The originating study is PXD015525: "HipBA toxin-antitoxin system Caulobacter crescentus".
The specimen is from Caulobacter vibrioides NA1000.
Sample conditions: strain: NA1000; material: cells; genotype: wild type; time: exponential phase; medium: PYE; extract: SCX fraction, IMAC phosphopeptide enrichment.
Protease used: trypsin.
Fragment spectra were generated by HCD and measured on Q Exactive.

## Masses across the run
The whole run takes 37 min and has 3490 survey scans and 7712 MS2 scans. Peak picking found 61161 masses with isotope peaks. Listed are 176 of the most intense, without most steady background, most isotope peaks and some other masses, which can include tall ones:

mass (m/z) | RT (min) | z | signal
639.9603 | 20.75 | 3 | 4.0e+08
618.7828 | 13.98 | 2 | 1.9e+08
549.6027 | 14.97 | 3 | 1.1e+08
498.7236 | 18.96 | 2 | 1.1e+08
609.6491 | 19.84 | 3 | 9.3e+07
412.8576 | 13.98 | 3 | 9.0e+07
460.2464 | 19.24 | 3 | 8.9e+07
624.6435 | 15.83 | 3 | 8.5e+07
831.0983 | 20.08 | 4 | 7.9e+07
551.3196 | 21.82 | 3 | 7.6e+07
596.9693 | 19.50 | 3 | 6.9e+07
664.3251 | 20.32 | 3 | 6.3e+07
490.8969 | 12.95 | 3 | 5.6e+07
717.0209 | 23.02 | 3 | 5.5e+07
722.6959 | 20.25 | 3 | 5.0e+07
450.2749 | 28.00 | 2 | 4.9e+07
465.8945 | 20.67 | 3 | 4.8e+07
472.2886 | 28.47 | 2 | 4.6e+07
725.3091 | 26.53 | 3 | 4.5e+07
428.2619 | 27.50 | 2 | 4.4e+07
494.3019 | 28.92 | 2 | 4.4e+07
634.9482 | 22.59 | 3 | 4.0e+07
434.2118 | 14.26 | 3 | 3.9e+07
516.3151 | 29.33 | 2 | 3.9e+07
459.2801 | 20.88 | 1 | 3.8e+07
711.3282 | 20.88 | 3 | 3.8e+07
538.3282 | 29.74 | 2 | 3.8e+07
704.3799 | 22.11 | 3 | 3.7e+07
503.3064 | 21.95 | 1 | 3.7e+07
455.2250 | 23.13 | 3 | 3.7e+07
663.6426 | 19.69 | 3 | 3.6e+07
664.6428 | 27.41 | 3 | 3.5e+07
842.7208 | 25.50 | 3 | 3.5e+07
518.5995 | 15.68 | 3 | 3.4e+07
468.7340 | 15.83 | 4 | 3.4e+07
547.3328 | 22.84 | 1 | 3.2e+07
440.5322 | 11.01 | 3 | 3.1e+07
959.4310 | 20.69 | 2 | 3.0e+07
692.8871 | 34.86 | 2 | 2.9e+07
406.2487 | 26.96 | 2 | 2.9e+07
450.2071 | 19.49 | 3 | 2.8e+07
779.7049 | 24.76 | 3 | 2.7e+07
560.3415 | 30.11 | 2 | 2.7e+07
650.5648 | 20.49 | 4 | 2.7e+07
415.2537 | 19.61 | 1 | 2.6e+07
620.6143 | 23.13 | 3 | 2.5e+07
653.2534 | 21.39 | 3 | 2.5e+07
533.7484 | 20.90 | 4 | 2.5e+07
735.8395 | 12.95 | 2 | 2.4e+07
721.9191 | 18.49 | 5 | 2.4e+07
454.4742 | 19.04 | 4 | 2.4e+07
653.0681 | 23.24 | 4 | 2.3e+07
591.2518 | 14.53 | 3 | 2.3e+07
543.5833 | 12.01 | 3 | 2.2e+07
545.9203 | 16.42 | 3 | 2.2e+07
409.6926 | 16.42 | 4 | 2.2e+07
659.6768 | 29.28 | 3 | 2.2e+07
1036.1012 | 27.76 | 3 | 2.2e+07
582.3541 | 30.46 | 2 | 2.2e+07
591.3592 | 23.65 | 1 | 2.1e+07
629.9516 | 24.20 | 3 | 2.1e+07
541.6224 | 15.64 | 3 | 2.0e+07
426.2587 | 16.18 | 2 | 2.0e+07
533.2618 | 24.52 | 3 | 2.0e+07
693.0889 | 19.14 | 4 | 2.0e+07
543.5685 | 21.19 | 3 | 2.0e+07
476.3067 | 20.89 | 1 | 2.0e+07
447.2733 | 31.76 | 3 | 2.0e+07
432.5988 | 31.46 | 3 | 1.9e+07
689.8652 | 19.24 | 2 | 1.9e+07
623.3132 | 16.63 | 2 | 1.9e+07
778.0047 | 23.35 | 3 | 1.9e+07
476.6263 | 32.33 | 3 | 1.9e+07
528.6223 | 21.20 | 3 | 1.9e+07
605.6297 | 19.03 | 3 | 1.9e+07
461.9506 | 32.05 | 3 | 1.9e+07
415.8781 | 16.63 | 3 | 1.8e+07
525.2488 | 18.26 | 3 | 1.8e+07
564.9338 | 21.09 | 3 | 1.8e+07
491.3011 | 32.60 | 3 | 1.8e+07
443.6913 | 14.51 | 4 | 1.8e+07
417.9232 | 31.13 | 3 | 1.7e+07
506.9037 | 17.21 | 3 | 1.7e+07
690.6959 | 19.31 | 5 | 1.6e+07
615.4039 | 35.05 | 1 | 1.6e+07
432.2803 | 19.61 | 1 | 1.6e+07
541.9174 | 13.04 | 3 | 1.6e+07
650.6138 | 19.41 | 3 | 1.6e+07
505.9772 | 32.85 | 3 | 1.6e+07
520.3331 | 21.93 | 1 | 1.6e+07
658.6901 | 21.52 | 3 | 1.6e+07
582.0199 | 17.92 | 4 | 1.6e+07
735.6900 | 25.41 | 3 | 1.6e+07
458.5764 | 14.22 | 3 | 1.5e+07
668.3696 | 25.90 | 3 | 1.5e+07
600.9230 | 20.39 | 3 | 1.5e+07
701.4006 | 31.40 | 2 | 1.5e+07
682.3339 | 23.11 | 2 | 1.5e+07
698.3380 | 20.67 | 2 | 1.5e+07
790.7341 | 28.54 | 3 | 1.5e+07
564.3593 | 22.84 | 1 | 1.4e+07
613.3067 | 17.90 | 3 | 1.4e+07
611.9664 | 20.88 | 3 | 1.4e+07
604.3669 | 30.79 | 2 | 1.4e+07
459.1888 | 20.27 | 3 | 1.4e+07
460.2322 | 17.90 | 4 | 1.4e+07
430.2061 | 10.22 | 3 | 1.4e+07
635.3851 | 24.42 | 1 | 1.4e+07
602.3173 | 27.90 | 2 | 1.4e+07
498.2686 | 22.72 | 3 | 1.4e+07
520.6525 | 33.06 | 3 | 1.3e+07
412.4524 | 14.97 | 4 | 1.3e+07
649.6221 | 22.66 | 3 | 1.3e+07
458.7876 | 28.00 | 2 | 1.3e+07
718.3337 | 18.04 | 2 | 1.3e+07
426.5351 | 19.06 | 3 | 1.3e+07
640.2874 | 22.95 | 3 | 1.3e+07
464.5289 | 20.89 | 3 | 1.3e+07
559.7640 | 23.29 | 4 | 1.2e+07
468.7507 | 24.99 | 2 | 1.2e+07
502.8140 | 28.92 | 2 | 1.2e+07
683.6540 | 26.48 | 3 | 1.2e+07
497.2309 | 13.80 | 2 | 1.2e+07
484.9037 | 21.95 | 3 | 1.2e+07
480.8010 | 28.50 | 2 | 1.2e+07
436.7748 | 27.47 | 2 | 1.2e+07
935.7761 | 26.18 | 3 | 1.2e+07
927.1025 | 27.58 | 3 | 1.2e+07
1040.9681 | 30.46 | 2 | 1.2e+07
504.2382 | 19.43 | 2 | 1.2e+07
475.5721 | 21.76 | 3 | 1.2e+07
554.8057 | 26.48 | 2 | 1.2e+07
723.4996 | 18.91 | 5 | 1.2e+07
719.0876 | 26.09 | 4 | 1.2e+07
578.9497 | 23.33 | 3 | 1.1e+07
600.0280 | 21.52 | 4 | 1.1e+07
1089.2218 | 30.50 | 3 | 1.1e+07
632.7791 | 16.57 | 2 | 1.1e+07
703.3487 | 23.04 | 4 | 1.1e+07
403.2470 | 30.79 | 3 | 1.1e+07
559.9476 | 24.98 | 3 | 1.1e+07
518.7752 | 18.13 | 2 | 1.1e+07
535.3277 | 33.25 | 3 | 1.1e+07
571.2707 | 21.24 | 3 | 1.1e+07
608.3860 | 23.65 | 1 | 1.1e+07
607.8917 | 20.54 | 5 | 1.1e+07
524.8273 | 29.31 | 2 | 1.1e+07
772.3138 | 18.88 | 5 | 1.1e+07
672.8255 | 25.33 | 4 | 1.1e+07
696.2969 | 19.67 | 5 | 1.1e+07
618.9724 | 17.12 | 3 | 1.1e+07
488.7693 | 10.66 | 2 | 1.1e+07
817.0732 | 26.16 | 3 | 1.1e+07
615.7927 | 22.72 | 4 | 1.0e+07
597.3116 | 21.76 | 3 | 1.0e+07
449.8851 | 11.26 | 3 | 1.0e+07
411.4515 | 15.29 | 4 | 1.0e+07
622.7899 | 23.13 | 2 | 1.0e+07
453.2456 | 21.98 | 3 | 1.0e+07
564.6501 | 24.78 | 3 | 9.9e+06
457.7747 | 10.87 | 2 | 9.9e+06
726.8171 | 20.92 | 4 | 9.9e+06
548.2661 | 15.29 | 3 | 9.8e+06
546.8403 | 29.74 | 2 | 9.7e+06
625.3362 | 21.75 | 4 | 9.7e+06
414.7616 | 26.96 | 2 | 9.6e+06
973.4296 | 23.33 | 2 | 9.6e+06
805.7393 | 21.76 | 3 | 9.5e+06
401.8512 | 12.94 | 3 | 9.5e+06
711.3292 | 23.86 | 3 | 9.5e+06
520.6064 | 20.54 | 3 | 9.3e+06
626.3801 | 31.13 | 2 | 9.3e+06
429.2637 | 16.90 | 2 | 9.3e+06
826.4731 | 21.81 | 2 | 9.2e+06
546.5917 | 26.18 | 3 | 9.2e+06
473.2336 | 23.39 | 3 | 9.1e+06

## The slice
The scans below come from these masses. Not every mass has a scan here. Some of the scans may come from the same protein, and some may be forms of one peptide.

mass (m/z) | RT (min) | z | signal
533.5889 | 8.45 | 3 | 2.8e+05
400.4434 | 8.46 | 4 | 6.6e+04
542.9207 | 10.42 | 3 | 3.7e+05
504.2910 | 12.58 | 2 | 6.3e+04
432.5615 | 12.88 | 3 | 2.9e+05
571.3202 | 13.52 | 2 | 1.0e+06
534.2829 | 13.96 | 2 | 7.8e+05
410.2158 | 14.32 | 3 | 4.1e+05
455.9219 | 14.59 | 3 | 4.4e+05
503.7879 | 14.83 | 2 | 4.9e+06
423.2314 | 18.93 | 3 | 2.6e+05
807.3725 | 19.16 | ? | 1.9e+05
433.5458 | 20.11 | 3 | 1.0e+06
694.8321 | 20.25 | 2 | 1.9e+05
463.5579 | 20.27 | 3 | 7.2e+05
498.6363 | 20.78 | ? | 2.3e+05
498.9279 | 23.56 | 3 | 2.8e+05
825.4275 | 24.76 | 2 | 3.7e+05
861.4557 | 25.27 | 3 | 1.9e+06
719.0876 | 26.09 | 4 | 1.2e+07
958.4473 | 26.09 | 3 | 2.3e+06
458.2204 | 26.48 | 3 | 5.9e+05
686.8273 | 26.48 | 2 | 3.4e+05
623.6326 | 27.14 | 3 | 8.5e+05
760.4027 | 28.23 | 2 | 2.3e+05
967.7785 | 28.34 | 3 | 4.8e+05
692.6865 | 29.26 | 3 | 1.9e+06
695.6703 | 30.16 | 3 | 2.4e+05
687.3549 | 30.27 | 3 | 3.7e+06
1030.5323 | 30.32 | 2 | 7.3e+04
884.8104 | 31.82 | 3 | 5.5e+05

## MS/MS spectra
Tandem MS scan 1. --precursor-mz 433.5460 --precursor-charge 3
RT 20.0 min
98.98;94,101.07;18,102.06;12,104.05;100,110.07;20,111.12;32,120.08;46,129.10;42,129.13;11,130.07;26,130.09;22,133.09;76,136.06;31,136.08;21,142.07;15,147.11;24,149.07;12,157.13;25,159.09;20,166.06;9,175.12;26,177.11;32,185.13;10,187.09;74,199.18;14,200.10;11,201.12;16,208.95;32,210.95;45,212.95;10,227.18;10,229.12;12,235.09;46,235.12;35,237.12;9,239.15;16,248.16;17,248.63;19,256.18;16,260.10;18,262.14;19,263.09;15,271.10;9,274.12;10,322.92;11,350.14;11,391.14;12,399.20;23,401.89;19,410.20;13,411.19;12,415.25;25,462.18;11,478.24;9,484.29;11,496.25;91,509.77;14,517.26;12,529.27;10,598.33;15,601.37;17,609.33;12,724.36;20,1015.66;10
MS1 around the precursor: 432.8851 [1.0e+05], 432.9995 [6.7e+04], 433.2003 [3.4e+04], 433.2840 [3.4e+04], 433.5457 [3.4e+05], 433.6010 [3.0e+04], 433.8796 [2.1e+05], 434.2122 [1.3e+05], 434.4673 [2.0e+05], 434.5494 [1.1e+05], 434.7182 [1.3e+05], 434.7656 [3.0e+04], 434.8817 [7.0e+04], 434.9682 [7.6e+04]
Peaks accounted for:
101.07 immonium Q
104.05 immonium M
110.07 immonium H
129.10 y1-H2O
130.09 y1-NH3
147.11 y1
200.10 y3++
235.09 a2
248.63 y4++
262.14 y2
263.09 b2
350.14 internal PHD
391.14 b3
399.20 y3
462.18 b4
478.24 y4-H2O
496.25 y4
509.77 y9-H2O++
609.33 y5
724.36 y6
Leading candidate: MMQALDIPHDK
ID confidence: firm
Protein: 3-ketoacyl-CoA thiolase (CCNA_00075, A0A0H3C565)

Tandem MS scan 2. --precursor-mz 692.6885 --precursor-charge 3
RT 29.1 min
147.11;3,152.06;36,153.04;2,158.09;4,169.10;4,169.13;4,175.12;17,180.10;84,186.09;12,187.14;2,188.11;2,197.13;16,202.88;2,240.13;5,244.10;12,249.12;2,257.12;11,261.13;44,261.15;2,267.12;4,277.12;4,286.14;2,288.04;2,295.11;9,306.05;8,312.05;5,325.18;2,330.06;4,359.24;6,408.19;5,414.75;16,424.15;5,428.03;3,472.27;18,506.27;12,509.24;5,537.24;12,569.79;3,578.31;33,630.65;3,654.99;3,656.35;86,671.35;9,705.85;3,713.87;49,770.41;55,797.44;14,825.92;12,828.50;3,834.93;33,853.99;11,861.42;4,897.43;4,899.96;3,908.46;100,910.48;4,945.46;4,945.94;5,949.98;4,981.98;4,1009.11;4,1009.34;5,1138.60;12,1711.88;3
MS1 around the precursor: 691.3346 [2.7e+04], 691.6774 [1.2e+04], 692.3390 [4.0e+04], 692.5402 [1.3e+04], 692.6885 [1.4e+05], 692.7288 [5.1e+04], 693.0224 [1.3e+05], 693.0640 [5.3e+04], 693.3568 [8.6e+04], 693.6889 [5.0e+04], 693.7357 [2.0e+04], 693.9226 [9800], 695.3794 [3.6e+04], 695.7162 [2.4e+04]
Peaks accounted for:
158.09 y1-NH3
175.12 y1
197.13 b2-CH4SO
249.12 internal FE-CO
261.13 b2
267.12 internal M(+15.99)F-CO
277.12 internal FE
286.14 internal IDG
295.11 internal M(+15.99)F
359.24 y3
408.19 b3
414.75 y7++
424.15 internal M(+15.99)FE
472.27 y8++
509.24 a4
537.24 b4
569.79 y10-NH3++
578.31 y10++
654.99 y17+++
656.35 y12++
671.35 parent-CH4SO+++
713.87 y13++
770.41 y14++
825.92 y15-H2O++
828.50 y7
834.93 y15++
908.46 y16++
949.98 y17-CH4SO++
981.98 y17++
Leading candidate: IM(+15.99)FEIDGVPDDIAREALR
ID confidence: firm
Protein: Large ribosomal subunit protein uL16 (rplP, B8H4E1)

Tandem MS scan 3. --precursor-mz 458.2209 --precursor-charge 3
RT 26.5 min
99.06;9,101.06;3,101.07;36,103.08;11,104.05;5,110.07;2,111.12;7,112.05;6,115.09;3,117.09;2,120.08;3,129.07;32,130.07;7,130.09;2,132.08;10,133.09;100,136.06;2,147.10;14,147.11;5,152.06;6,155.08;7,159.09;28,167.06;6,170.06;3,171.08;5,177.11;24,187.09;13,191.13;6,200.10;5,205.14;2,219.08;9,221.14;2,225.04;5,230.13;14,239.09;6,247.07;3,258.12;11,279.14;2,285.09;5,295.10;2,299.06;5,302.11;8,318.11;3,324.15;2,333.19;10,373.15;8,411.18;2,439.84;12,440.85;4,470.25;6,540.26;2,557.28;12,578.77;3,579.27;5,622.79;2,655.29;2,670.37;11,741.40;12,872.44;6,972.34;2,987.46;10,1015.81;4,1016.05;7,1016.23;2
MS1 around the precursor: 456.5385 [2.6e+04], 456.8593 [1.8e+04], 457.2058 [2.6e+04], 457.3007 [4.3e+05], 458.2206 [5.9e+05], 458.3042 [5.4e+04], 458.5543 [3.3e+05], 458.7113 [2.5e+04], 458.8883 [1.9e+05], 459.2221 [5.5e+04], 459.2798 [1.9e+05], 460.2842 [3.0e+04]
Peaks accounted for:
101.07 a2
104.05 immonium M
110.07 immonium H
129.07 b2
130.09 y1-NH3
147.11 y1
159.09 immonium W
200.10 b3
279.14 y4++
318.11 internal DMA
333.19 y2
373.15 internal AWD
411.18 internal SHW
470.25 y3
540.26 y4-NH3
557.28 y4
578.77 y9-NH3++
622.79 y10++
670.37 y5
741.40 y6
872.44 y7
987.46 y8
Leading candidate: GAAWDMALSHWK
ID confidence: firm
Protein: 3-isopropylmalate dehydratase large subunit (leuC, B8GY66)

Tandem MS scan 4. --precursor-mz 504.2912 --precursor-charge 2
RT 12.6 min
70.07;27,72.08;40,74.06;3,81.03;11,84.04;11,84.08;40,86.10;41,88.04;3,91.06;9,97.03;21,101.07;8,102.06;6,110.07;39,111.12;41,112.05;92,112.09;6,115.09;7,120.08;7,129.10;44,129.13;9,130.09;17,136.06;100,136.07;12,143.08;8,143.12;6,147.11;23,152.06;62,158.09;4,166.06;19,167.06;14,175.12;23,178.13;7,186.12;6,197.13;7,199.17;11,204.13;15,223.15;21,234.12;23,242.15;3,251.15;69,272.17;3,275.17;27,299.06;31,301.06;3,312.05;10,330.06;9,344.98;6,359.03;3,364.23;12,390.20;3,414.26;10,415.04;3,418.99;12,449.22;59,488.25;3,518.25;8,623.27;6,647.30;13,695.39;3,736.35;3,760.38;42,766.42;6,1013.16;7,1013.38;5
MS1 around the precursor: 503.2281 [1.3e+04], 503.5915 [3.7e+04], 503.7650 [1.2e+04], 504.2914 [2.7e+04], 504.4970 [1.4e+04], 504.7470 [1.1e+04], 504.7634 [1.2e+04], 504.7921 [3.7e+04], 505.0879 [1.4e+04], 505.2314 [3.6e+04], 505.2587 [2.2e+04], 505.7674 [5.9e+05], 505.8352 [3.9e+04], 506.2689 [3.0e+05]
Peaks accounted for:
72.08 immonium V
84.04 immonium Q-NH3
86.10 immonium L/I
101.07 immonium Q
110.07 immonium H
112.09 immonium R-NH3
115.09 a2
143.08 b2
158.09 y1-NH3
175.12 y1
242.15 b3
695.39 y6
766.42 y7
Leading candidate: AAVAAQIAHR
ID confidence: tentative
Protein: Isoaspartyl peptidase (CCNA_00096, A0A0H3C578), if the peptide is right

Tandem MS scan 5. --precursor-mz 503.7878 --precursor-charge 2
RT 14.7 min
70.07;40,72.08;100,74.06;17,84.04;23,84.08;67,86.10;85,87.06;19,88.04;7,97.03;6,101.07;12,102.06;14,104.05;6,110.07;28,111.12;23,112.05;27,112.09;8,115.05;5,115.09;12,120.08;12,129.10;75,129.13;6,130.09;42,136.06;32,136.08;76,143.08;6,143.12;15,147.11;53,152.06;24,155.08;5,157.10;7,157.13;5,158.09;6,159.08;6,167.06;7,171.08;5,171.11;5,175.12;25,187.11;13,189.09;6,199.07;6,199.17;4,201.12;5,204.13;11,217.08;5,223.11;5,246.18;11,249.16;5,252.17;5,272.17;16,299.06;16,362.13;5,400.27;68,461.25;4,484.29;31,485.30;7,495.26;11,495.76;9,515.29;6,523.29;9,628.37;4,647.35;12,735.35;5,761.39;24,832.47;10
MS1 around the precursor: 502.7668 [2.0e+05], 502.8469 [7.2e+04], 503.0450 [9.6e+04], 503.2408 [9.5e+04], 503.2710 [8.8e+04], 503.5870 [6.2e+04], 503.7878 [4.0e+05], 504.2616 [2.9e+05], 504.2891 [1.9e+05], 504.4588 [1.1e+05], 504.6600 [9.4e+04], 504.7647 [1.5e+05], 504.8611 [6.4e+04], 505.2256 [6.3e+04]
Peaks accounted for:
72.08 immonium V
84.08 immonium K-NH3
86.10 immonium L/I
87.06 immonium N
88.04 immonium D
112.09 immonium R-NH3
129.10 y1-H2O
130.09 y1-NH3
136.08 immonium Y
147.11 y1
246.18 y2
484.29 b4
523.29 y4
647.35 b5
761.39 b6
Leading candidate: RVIDYNVK
ID confidence: good
Protein: Electron transfer flavoprotein subunit beta (CCNA_00764, A0A0H3C4K0)

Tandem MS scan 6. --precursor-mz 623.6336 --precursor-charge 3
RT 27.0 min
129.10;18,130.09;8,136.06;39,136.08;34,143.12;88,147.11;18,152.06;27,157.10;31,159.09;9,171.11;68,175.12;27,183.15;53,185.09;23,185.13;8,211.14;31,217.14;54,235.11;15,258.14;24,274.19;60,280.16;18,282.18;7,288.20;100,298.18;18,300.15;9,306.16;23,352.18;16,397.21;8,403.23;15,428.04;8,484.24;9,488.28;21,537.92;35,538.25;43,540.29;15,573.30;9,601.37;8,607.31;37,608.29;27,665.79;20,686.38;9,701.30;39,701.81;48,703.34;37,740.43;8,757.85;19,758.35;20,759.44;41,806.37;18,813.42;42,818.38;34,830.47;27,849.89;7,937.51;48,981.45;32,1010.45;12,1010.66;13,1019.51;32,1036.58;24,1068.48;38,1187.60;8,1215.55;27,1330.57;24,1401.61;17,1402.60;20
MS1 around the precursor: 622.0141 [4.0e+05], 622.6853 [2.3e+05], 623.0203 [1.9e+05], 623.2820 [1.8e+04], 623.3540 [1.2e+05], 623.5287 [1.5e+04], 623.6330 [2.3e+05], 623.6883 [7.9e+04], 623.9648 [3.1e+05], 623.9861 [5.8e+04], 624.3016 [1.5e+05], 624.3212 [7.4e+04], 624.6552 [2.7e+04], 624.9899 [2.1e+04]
Peaks accounted for:
136.08 immonium Y
143.12 a2
157.10 internal SP-CO
171.11 b2
175.12 y1
183.15 internal PL-CO
185.09 internal SP
185.13 internal LA
211.14 internal PL
235.11 internal FS
258.14 b3
280.16 internal SPL-H2O
282.18 internal PLA
288.20 y2
298.18 internal SPL
300.15 internal LAD
352.18 y5++
397.21 internal PLAD
403.23 y3
537.92 y13+++
538.25 y13+++ 13C
540.29 y4
665.79 y10++
701.30 y11++
701.81 y11++ 13C
703.34 y5
757.85 y12++
758.35 y12++ 13C
806.37 y13++
818.38 y6
849.89 y14++
981.45 y7
1068.48 y8
1215.55 y9
1330.57 y10
1401.61 y11
Leading candidate: AVSPLADFSYDYHDLR
ID confidence: firm
Protein: Beta-lactamase family protein (CCNA_03183, A0A0H3CE61)
Another precursor seems to contribute: DTSLRLPPGVAGTIVDVR, 3+, precursor 622.69. Ions: y2 274.19, y4 488.28, b5 573.30, y5 601.37, b6 686.38, y7 759.44, y8 830.47, b9 937.51, b10 1036.58

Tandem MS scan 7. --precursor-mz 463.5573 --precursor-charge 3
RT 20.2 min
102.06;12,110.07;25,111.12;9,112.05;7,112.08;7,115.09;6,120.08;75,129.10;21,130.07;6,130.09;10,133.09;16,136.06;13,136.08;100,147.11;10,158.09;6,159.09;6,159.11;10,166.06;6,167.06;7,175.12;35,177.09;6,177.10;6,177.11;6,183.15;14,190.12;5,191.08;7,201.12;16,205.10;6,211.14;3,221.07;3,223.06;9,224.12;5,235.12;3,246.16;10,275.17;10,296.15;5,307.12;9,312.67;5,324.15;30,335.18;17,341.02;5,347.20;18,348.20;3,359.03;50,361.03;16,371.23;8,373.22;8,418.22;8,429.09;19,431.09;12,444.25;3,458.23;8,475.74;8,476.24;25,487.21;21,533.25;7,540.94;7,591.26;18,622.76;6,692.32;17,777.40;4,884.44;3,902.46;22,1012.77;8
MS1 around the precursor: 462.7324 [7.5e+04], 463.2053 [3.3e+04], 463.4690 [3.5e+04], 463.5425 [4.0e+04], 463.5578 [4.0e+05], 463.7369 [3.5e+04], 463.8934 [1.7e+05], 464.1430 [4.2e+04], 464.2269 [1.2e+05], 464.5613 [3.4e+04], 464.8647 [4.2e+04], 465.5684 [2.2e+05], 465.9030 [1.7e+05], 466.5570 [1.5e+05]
Peaks accounted for:
102.06 immonium E
110.07 immonium H
136.08 immonium Y
158.09 y1-NH3
159.09 immonium W
175.12 y1
246.16 y2
347.20 y3
348.20 internal HPL
458.23 y4-H2O
476.24 y4
487.21 b3
692.32 y6
902.46 y8
Leading candidate: YWHPLTDETAR
ID confidence: firm
Protein: Ferrochelatase (hemH, B8GW40)

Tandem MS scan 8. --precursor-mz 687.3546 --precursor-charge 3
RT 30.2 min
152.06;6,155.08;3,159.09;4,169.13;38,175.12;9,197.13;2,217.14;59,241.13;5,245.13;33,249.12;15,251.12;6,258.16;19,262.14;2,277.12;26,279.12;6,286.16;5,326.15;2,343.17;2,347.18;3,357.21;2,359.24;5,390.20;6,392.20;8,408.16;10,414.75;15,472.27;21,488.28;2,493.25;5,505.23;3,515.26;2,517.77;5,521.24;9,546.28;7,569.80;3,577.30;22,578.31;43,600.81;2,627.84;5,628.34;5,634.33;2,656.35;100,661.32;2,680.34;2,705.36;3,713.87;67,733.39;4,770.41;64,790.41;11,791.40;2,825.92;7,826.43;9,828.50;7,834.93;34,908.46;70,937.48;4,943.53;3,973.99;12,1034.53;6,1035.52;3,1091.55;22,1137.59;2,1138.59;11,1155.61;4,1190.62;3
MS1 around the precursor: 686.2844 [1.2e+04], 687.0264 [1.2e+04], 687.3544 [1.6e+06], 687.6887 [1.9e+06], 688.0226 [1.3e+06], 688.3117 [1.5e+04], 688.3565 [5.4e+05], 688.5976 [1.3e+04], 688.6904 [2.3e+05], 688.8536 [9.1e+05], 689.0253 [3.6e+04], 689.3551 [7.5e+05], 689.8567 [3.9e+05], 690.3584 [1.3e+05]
Against scan 2, this peptide measures about 16.00 Da lighter. Shared peaks include that scan's y7++, y8++, y10++, y12++, y13++, y14++, y15++ and y16++. Shifted by that mass, divided by the ion's charge: scan 2's b2 to 245.13, b4 to 521.24, y17++ to 973.99.
Peaks accounted for:
169.13 internal VP-CO
175.12 y1
197.13 internal VP
217.14 a2
245.13 b2
249.12 internal FE-CO
251.12 internal MF-CO
277.12 internal FE
279.12 internal MF
359.24 y3
390.20 internal FEI
392.20 b3
408.16 internal MFE
414.75 y7++
472.27 y8++
488.28 y4
493.25 a4
505.23 internal FEID
521.24 b4
569.80 y10-NH3++
578.31 y10++
627.84 y11++
628.34 y11++ 13C
634.33 b5
656.35 y12++
705.36 y13-NH3++
713.87 y13++
770.41 y14++
825.92 y15-H2O++
826.43 y15-H2O++ 13C
828.50 y7
834.93 y15++
908.46 y16++
943.53 y8
973.99 y17++
1137.59 y10-H2O
1138.59 y10-NH3
1155.61 y10
Leading candidate: IMFEIDGVPDDIAREALR
ID confidence: firm
Protein: Large ribosomal subunit protein uL16 (rplP, B8H4E1)

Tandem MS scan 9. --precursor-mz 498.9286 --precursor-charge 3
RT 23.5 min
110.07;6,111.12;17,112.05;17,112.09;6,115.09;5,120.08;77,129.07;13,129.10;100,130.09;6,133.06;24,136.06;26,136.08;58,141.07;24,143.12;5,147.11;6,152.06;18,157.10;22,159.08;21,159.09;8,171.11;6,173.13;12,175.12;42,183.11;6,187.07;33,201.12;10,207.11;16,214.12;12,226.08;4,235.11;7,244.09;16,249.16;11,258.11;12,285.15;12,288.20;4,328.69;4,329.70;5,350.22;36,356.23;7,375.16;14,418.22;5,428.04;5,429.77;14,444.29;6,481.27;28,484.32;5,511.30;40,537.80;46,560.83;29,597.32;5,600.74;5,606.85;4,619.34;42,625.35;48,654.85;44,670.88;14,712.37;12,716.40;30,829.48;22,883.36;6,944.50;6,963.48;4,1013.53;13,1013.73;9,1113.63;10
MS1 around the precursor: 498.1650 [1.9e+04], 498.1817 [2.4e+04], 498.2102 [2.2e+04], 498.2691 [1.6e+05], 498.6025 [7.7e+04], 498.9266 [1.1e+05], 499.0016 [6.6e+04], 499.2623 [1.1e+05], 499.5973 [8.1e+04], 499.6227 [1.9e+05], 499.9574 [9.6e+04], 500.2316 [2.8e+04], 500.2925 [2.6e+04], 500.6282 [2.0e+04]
Peaks accounted for:
112.09 immonium R-NH3
120.08 immonium F
136.08 immonium Y
143.12 internal AV-CO
159.08 a2
171.11 internal AV
175.12 y1
187.07 b2
207.11 internal AY-CO
235.11 internal AY
258.11 b3
350.22 y6++
481.27 y8++
537.80 y9++
619.34 y10++
654.85 y11++
712.37 y12++
944.50 y8-NH3
Leading candidate: ADAYIFDAVRTPR
ID confidence: firm
Protein: 3-ketoacyl-CoA thiolase (CCNA_00075, A0A0H3C565)

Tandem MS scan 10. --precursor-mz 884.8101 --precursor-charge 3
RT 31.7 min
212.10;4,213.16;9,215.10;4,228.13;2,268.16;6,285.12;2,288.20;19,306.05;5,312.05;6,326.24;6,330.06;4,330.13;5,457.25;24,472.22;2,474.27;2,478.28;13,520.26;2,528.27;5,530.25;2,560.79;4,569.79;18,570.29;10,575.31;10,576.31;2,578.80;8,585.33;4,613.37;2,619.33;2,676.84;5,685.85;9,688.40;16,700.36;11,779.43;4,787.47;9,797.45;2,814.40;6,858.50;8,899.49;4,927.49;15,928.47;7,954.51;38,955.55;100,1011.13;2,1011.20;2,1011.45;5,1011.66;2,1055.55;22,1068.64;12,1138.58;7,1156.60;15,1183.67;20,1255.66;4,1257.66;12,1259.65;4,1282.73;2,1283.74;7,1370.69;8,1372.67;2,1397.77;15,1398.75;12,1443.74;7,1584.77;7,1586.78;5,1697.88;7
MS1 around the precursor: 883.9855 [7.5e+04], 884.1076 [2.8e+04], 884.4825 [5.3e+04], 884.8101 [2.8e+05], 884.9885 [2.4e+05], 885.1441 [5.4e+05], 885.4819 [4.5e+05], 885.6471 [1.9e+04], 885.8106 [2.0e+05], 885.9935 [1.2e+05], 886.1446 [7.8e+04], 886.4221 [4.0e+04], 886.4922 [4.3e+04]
Peaks accounted for:
213.16 internal VI
215.10 internal VD
228.13 internal GGL
268.16 internal PAV
288.20 y2
330.13 internal DVD
457.25 y4-NH3
474.27 y4
478.28 y9++
528.27 b10++
569.79 b11-H2O++
570.29 b11-NH3++
575.31 y5
578.80 b11++
585.33 b5
619.33 b12-H2O++
676.84 b13-H2O++
685.85 b13++
688.40 y6
700.36 b6
787.47 y7
814.40 b8
858.50 y8
899.49 a9
927.49 b9
955.55 y9
1055.55 b10
1068.64 y10
1138.58 b11-H2O
1156.60 b11
1183.67 y11
1255.66 b12
1282.73 y12
1370.69 b13
1397.77 y13
1584.77 b15
1697.88 b16
Leading candidate: VTREVDGGLQTVDVDLPAVITADLR
ID confidence: firm
Protein: Electron transfer flavoprotein subunit beta (CCNA_00764, A0A0H3C4K0)

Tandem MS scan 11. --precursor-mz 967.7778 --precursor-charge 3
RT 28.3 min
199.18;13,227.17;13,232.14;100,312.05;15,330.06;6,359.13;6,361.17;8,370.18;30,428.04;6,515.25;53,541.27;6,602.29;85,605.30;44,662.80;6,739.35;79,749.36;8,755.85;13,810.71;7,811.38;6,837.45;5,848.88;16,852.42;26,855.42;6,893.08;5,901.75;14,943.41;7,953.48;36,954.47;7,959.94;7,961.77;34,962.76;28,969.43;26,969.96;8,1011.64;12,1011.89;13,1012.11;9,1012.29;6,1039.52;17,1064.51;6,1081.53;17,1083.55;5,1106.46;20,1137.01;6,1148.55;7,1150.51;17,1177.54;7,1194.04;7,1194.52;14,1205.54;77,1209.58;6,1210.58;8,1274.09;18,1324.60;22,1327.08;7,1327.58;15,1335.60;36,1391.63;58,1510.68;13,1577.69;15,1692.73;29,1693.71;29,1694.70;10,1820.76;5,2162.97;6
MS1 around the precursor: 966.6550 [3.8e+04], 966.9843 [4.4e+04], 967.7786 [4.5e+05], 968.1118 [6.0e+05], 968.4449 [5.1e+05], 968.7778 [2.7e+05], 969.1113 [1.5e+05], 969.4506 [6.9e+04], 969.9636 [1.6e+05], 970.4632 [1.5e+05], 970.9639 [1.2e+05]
Peaks accounted for:
232.14 y2
359.13 internal WDG
361.17 y7-H2O++
370.18 y7++
515.25 y5
541.27 y10++
602.29 y6
605.30 y12++
662.80 y13++
739.35 y7
755.85 y14++
848.88 y15++
852.42 y8
943.41 b8
953.48 y9
961.77 parent-H2O+++
1064.51 y10-NH3
1081.53 y10
1106.46 b9
1150.51 b19++
1177.54 a10
1194.04 b20++
1205.54 b10
1209.58 y12
1210.58 y12 13C
1324.60 y13
1327.08 b23-NH3++
1327.58 b23-NH3++ 13C
1335.60 b23++
1391.63 b11
1510.68 y14
1577.69 b12
1692.73 b13
1820.76 b15
2162.97 b18
Leading candidate: (+27.99)-NLTDADREYVWWDGAQTLHSPADGR
ID confidence: tentative
Protein: TonB-dependent receptor (CCNA_01859, A0A0H3C8C8), if the peptide is right

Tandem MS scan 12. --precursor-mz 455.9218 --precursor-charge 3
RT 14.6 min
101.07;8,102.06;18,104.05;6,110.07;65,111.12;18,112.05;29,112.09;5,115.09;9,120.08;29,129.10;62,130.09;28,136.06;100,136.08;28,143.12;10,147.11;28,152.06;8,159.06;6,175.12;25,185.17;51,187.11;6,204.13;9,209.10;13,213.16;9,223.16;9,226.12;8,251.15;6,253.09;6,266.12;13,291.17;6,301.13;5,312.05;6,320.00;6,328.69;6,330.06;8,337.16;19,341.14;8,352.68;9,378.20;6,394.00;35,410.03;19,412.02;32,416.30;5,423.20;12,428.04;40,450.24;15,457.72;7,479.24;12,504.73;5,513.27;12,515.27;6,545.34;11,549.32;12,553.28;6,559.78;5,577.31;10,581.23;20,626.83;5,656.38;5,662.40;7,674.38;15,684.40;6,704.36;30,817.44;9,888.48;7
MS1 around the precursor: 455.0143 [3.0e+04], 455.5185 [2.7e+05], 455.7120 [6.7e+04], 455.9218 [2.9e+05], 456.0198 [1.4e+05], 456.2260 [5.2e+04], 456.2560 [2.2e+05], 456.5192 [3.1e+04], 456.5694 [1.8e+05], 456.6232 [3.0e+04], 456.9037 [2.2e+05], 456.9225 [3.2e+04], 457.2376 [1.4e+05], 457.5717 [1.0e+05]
Peaks accounted for:
101.07 immonium Q
110.07 immonium H
129.10 y1-H2O
130.09 y1-NH3
147.11 y1
185.17 a2
187.11 y2-NH3
204.13 y2
213.16 b2
266.12 internal GAH
291.17 y3
337.16 internal GAHA
352.68 y7++
378.20 y4
450.24 parent-NH3+++
479.24 y5
513.27 y10++
549.32 b6
577.31 y12++
626.83 y13++
662.40 b7
704.36 y7
817.44 y8
888.48 y9
Leading candidate: LVGAHALPQTSSGK
ID confidence: firm
Protein: Putative acyl-CoA synthetase CCNA_01223 (CCNA_01223, A0A0H3C605)
Another precursor seems to contribute: HADEAGLEEIRK, 3+, precursor 456.57. Ions: b2 209.10, y3 416.30, y4 545.34, b6 581.23, y5 674.38

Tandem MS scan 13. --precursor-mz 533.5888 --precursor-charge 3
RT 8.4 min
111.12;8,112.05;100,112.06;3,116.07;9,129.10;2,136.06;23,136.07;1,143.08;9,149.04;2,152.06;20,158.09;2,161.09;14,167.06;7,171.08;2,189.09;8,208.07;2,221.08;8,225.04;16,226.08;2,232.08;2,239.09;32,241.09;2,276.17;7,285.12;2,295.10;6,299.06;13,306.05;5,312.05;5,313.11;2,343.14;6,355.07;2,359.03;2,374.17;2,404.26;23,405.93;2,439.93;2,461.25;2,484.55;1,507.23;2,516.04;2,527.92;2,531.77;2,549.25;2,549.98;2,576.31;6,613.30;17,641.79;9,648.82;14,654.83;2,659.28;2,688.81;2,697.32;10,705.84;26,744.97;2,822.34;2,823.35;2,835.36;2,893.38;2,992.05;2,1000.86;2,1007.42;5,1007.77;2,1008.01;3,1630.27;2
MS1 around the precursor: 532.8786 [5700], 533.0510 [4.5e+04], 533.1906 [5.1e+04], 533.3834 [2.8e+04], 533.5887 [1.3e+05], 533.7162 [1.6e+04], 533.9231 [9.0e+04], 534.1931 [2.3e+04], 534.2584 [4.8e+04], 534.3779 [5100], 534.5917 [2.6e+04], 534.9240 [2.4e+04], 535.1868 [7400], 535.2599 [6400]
Peaks accounted for:
129.10 y1-H2O
161.09 a2
171.08 b2-H2O
189.09 b2
285.12 b3-H2O
374.17 b4
404.26 y3
527.92 parent-NH3+++
531.77 y9++
576.31 y5
613.30 y10++
648.82 y11++
697.32 y12-NH3++
705.84 y12++
Leading candidate: STNAYNRTDGDTRK
ID confidence: good
Protein: TonB-dependent receptor (CCNA_01859, A0A0H3C8C8)

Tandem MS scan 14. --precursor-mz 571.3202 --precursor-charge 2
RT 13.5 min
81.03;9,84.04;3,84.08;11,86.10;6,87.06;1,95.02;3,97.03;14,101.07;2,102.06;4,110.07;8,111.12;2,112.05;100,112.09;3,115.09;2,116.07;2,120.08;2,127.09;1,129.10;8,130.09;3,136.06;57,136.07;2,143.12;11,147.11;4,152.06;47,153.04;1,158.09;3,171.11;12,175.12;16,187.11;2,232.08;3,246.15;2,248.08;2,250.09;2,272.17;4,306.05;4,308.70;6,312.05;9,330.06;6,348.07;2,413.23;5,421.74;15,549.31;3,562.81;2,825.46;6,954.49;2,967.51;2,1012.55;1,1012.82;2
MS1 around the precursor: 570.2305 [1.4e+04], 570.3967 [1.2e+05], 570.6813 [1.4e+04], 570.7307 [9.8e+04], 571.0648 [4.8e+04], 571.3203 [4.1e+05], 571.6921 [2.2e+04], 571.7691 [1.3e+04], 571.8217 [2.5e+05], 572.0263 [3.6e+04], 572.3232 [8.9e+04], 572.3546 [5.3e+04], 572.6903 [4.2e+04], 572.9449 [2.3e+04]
Peaks accounted for:
84.04 immonium E-H2O
86.10 immonium L/I
102.06 immonium E
112.09 immonium R-NH3
143.12 a2
158.09 y1-NH3
171.11 b2
175.12 y1
246.15 y2
308.70 y5++
413.23 y7-NH3++
421.74 y7++
562.81 parent-NH3++
825.46 y7-NH3
954.49 y8-NH3
967.51 b9
Leading candidate: AVEPERITAR
ID confidence: firm
Protein: Large ribosomal subunit protein uL16 (rplP, B8H4E1)

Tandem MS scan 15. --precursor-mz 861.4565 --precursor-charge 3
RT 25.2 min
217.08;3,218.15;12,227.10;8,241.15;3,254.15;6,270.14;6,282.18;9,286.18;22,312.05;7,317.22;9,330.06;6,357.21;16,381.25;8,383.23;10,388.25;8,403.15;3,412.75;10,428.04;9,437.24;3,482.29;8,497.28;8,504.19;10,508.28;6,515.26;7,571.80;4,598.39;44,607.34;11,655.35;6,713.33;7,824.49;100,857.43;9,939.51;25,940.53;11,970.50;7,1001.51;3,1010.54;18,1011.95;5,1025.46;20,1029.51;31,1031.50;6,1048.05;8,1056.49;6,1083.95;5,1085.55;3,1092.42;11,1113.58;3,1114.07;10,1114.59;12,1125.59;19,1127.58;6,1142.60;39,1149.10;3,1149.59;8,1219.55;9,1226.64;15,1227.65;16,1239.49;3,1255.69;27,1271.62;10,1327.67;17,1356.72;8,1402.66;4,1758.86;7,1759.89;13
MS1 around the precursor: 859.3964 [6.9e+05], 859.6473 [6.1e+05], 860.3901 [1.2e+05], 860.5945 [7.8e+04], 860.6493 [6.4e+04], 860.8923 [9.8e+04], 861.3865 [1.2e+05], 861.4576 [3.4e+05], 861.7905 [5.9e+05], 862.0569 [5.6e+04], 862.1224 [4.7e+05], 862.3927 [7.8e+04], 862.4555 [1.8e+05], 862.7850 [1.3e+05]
Peaks accounted for:
217.08 internal TD
218.15 y2
227.10 internal PE
282.18 internal PLA
286.18 b3
317.22 y3
357.21 b4
381.25 internal PLAV
388.25 y4
403.15 internal TDAD
412.75 y8++
437.24 internal PEPL
508.28 internal PEPLA
515.26 b11++
571.80 b12++
598.39 y6
607.34 internal PEPLAV
824.49 y8
939.51 y9
1010.54 y10
1029.51 b11
1048.05 y21++
1113.58 y22++
1125.59 y11
1142.60 b12
1149.10 y23++
1255.69 b13
1327.67 y13
1356.72 b14
1758.86 b18
Leading candidate: TALAMGGDRGVLITTDADPEPLAVAK
ID confidence: firm
Protein: Electron transfer flavoprotein subunit beta (CCNA_00764, A0A0H3C4K0)

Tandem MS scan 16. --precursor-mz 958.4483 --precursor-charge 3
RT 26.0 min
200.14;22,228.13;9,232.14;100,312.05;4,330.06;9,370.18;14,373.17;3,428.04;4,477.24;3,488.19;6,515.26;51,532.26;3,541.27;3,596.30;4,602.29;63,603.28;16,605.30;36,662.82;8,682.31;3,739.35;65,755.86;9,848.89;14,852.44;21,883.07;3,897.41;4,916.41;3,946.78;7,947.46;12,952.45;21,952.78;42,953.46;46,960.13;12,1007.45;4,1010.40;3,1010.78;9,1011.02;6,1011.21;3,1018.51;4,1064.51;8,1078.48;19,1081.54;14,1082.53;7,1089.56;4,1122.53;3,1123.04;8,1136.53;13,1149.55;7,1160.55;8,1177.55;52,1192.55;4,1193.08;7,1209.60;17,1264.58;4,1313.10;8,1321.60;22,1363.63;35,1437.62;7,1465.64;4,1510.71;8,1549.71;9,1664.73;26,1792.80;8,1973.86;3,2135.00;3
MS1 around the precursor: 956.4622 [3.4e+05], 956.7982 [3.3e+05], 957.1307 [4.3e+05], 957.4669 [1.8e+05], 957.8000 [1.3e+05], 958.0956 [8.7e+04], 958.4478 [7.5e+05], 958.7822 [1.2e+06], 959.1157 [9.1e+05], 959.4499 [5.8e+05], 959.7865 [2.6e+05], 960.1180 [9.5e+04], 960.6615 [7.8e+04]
Peaks accounted for:
200.14 a2
228.13 b2
232.14 y2
370.18 y7++
373.17 internal WW
477.24 y9++
488.19 internal WWD
532.26 y10-H2O++
541.27 y10++
596.30 y12-H2O++
602.29 y6
605.30 y12++
662.82 y13++
739.35 y7
755.86 y14++
848.89 y15++
852.44 y8
897.41 b8-H2O
952.45 parent-H2O+++
952.78 parent-NH3+++
1064.51 y10-NH3
1078.48 b9
1081.54 y10
1122.53 y19++
1123.04 y19++ 13C
1136.53 b19++
1149.55 a10
1177.55 b10
1192.55 y12-NH3
1209.60 y12
1264.58 y22-NH3++
1313.10 b23-NH3++
1321.60 b23++
1363.63 b11
1510.71 y14
1549.71 b12
1664.73 b13
1792.80 b15
2135.00 b18
Leading candidate: NLTDADREYVWWDGAQTLHSPADGR
ID confidence: firm
Protein: TonB-dependent receptor (CCNA_01859, A0A0H3C8C8)

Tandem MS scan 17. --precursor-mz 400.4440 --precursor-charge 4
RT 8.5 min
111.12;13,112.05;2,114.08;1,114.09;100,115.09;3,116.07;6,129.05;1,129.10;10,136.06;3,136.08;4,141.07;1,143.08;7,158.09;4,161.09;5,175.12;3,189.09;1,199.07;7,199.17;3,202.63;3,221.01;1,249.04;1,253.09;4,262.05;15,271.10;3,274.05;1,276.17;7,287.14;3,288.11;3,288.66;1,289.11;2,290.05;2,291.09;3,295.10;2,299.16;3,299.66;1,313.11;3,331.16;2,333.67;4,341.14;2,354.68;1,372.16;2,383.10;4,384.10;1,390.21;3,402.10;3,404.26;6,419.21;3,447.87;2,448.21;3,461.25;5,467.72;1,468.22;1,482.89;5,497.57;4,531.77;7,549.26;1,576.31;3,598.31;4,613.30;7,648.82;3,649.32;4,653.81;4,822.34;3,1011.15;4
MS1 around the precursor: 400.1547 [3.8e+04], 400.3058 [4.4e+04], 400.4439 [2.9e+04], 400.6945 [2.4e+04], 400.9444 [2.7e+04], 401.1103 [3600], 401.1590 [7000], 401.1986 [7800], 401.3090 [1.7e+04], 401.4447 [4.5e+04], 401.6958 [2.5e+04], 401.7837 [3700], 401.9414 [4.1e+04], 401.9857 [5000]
Same neutral mass as scan 13, in a different charge state and at about the same time. The peaks in common include scan 13's b2, y3, y5, y9++, y10++ and y11++.
Peaks accounted for:
129.10 y1-H2O
136.08 immonium Y
161.09 a2
189.09 b2
202.63 y3++
288.66 y5++
404.26 y3
531.77 y9++
576.31 y5
613.30 y10++
648.82 y11++
649.32 y11++ 13C
Leading candidate: STNAYNRTDGDTRK
ID confidence: good
Protein: TonB-dependent receptor (CCNA_01859, A0A0H3C8C8)

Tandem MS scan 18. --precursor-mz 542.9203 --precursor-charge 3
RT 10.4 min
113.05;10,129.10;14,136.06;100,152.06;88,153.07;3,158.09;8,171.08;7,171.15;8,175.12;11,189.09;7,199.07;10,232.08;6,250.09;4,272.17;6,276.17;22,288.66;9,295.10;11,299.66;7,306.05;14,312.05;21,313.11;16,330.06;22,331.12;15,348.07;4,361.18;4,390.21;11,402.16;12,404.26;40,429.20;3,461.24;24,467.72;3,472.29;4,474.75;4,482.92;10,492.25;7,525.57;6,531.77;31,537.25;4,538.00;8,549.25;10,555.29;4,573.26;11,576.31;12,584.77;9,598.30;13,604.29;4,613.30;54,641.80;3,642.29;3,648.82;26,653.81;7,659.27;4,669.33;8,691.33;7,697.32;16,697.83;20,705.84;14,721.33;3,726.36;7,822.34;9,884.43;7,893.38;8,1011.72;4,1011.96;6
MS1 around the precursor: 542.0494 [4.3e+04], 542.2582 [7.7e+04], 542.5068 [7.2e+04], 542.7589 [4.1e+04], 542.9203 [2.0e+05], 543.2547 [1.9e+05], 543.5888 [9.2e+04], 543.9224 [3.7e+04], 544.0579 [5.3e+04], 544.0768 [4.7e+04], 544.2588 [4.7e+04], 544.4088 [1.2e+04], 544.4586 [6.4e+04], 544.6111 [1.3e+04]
Against scan 17, the neutral mass is about 27.99 Da heavier. Recurring here: scan 17's y3, y5, y5++, y9++, y10++ and y11++.
Peaks accounted for:
129.10 y1-H2O
189.09 a2
199.07 b2-H2O
288.66 y5++
313.11 b3-H2O
331.12 b3
402.16 b4
404.26 y3
474.75 y8++
531.77 y9++
576.31 y5
604.29 y10-H2O++
613.30 y10++
648.82 y11++
691.33 y6
697.32 y12-NH3++
697.83 y12-NH3++ 13C
705.84 y12++
Leading candidate: (+27.99)-STNAYNRTDGDTRK
ID confidence: good
Protein: TonB-dependent receptor (CCNA_01859, A0A0H3C8C8)

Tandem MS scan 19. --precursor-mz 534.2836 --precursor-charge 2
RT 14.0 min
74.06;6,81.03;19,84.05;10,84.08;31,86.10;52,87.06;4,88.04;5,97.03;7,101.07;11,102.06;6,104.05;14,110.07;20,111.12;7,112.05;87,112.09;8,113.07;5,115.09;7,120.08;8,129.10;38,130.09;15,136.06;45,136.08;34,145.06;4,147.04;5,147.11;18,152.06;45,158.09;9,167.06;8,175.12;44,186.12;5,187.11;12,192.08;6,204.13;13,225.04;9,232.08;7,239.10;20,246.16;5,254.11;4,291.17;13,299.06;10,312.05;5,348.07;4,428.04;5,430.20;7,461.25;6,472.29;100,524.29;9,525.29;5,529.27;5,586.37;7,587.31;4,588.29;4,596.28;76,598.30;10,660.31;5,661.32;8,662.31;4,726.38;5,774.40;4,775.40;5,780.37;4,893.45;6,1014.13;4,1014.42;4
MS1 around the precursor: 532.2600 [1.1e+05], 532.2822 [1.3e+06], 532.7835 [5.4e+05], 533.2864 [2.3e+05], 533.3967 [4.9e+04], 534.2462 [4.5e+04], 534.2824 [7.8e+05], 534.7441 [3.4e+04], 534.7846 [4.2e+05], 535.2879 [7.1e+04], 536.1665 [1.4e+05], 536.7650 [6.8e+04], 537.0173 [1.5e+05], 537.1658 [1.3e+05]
Peaks accounted for:
84.05 a1
86.10 immonium L/I
88.04 immonium D
101.07 immonium Q
112.09 immonium R-NH3
158.09 y1-NH3
175.12 y1
254.11 b3
472.29 y4
587.31 y5
596.28 b6
780.37 b8
893.45 b9
Leading candidate: (-17.03)-QAAARDPSLR
ID confidence: firm
Protein: Two-component receiver protein CpdR (cpdR, A0A0H3C5J9)

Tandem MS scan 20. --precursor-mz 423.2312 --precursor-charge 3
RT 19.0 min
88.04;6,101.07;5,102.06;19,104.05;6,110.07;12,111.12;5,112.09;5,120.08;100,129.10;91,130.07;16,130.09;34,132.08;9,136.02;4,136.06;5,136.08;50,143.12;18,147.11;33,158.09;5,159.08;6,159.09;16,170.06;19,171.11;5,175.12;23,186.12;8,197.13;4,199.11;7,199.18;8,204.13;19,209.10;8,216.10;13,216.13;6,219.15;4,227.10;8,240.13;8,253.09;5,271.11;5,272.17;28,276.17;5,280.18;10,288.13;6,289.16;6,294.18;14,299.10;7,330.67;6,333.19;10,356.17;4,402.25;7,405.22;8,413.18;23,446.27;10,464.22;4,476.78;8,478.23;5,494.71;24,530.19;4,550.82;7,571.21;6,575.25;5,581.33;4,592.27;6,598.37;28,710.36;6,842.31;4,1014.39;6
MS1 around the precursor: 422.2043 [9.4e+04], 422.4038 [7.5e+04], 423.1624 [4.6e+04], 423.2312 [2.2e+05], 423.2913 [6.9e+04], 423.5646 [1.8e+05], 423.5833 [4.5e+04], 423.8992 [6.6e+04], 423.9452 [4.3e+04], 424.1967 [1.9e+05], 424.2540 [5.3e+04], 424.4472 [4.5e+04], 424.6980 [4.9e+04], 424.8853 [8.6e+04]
Peaks accounted for:
102.06 immonium E
112.09 immonium R-NH3
158.09 y1-NH3
159.09 immonium W
175.12 y1
288.13 a2
289.16 y3
402.25 y4
413.18 b3
476.78 y9++
598.37 y6
Leading candidate: WEPEKPVLGGR
ID confidence: good
Protein: LPS-assembly protein LptD (lptD, A0A0H3CA88)

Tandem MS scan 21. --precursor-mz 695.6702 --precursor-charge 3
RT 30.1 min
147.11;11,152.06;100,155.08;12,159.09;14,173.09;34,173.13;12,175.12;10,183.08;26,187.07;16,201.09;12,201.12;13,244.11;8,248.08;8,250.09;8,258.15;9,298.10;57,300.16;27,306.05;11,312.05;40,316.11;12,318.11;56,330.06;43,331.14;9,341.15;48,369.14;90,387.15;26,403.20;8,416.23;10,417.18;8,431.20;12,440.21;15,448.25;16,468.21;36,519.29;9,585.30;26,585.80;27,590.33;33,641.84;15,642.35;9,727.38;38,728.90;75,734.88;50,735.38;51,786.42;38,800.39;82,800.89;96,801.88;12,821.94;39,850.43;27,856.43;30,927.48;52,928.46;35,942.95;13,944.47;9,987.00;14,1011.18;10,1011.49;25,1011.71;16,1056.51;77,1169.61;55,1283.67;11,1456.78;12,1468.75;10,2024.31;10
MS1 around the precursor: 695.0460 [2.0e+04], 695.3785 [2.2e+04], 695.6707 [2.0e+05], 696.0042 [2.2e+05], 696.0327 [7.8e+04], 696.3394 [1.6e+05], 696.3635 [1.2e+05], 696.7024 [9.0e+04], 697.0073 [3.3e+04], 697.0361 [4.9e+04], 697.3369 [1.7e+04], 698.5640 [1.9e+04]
Peaks accounted for:
147.11 y1
155.08 internal GP
173.09 a2
183.08 b2-H2O
187.07 internal AD
201.09 b2
298.10 b3-H2O
300.16 internal GEI
316.11 b3
318.11 internal MGE
369.14 b4-H2O
387.15 b4
417.18 internal DAVM
431.20 internal MGEI
448.25 y4
468.21 b5-H2O
519.29 y5
585.30 y11++
585.80 y11++ 13C
590.33 y6
641.84 y12++
727.38 y7
734.88 y14++
735.38 y14++ 13C
800.39 y15++
800.89 y15++ 13C
856.43 y8
927.48 y9
942.95 y18++
1011.49 b10-H2O
1056.51 y10
1169.61 y11
1468.75 y14
Leading candidate: EADAVMGEILEAEHAAGPFK
ID confidence: firm
Protein: Mg-dependent Dnase TatD (CCNA_01898, A0A0H3C8G2)

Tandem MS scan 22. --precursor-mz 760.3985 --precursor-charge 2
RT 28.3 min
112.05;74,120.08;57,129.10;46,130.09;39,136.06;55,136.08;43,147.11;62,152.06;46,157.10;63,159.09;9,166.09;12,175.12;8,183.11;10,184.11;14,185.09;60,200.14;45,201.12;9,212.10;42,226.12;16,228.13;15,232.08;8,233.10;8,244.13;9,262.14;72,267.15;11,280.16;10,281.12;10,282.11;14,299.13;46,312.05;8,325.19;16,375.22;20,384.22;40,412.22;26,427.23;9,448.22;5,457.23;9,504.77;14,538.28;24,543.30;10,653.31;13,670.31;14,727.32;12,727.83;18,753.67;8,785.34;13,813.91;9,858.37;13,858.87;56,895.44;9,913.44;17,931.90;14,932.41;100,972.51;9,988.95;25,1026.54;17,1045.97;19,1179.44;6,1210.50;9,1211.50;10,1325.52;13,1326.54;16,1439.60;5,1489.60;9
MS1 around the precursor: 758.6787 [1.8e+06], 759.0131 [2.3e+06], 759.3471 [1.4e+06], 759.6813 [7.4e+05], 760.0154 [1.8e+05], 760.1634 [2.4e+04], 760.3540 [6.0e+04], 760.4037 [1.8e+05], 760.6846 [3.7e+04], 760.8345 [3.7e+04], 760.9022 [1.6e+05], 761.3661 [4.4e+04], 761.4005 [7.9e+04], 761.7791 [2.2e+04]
Peaks accounted for:
120.08 immonium F
166.09 y1
448.22 b9-H2O++
457.23 b9++
504.77 b10-H2O++
543.30 b5
895.44 b9-H2O
913.44 b9
1026.54 b10
Leading candidate: RAALMPDGTIVSAAF
ID confidence: speculative
Protein: Isoaspartyl peptidase (CCNA_00096, A0A0H3C578), if the peptide is right

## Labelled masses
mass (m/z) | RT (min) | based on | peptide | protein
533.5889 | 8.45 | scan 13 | STNAYNRTDGDTRK | TonB-dependent receptor (A0A0H3C8C8)
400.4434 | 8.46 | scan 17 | STNAYNRTDGDTRK | TonB-dependent receptor (A0A0H3C8C8)
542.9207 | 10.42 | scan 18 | (+27.99)-STNAYNRTDGDTRK | TonB-dependent receptor (A0A0H3C8C8)
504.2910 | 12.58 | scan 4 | AAVAAQIAHR (uncertain) | Isoaspartyl peptidase (A0A0H3C578), if the peptide is right
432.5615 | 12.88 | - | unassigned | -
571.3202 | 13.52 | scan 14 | AVEPERITAR | rplP
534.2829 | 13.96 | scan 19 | (-17.03)-QAAARDPSLR | cpdR
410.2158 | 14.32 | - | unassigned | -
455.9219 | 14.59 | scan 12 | LVGAHALPQTSSGK | CCNA_01223
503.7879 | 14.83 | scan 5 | RVIDYNVK | Electron transfer flavoprotein subunit beta (A0A0H3C4K0)
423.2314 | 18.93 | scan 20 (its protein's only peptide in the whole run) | WEPEKPVLGGR | lptD (rests on one peptide)
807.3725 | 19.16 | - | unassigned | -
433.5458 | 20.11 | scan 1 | MMQALDIPHDK | 3-ketoacyl-CoA thiolase (A0A0H3C565)
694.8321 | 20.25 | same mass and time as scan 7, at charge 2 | YWHPLTDETAR | hemH
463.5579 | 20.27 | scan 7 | YWHPLTDETAR | hemH
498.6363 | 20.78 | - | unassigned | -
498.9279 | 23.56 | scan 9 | ADAYIFDAVRTPR | 3-ketoacyl-CoA thiolase (A0A0H3C565)
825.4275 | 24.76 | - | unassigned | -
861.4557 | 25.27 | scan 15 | TALAMGGDRGVLITTDADPEPLAVAK | Electron transfer flavoprotein subunit beta (A0A0H3C4K0)
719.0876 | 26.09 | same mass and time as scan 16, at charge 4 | NLTDADREYVWWDGAQTLHSPADGR | TonB-dependent receptor (A0A0H3C8C8)
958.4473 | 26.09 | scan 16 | NLTDADREYVWWDGAQTLHSPADGR | TonB-dependent receptor (A0A0H3C8C8)
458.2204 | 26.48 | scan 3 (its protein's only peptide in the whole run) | GAAWDMALSHWK | leuC (rests on one peptide)
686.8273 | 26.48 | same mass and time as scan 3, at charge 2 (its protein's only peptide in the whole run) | GAAWDMALSHWK | leuC (rests on one peptide)
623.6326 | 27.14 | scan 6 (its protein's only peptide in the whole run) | AVSPLADFSYDYHDLR | Beta-lactamase family protein (A0A0H3CE61) (rests on one peptide)
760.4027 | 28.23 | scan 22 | RAALMPDGTIVSAAF (only a guess) | Isoaspartyl peptidase (A0A0H3C578), if the peptide is right
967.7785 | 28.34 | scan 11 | (+27.99)-NLTDADREYVWWDGAQTLHSPADGR (only a guess) | TonB-dependent receptor (A0A0H3C8C8), if the peptide is right
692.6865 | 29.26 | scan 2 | IM(+15.99)FEIDGVPDDIAREALR | rplP
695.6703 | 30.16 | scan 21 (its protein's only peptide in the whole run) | EADAVMGEILEAEHAAGPFK | Mg-dependent Dnase TatD (A0A0H3C8G2) (rests on one peptide)
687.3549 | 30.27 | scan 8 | IMFEIDGVPDDIAREALR | rplP
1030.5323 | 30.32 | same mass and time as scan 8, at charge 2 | IMFEIDGVPDDIAREALR | rplP
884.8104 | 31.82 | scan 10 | VTREVDGGLQTVDVDLPAVITADLR | Electron transfer flavoprotein subunit beta (A0A0H3C4K0)

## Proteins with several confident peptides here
- Scans 1 and 9: 2 peptides of 3-ketoacyl-CoA thiolase (CCNA_00075, A0A0H3C565). These scans cover residues 2-14 and 335-345 of its 401 residues.
- Scans 2, 8 and 14: 2 peptides of Large ribosomal subunit protein uL16 (rplP, B8H4E1). These scans cover residues 36-45 and 102-119 of its 143 residues.
- Scans 5, 10 and 15: 3 peptides of Electron transfer flavoprotein subunit beta (CCNA_00764, A0A0H3C4K0). These scans cover residues 9-16, 74-99 and 155-179 of its 248 residues.
- Scans 13, 16, 17 and 18: 2 peptides of TonB-dependent receptor (CCNA_01859, A0A0H3C8C8). These scans cover residues 267-280 and 643-667 of its 677 residues. Scan 11 may belong here too.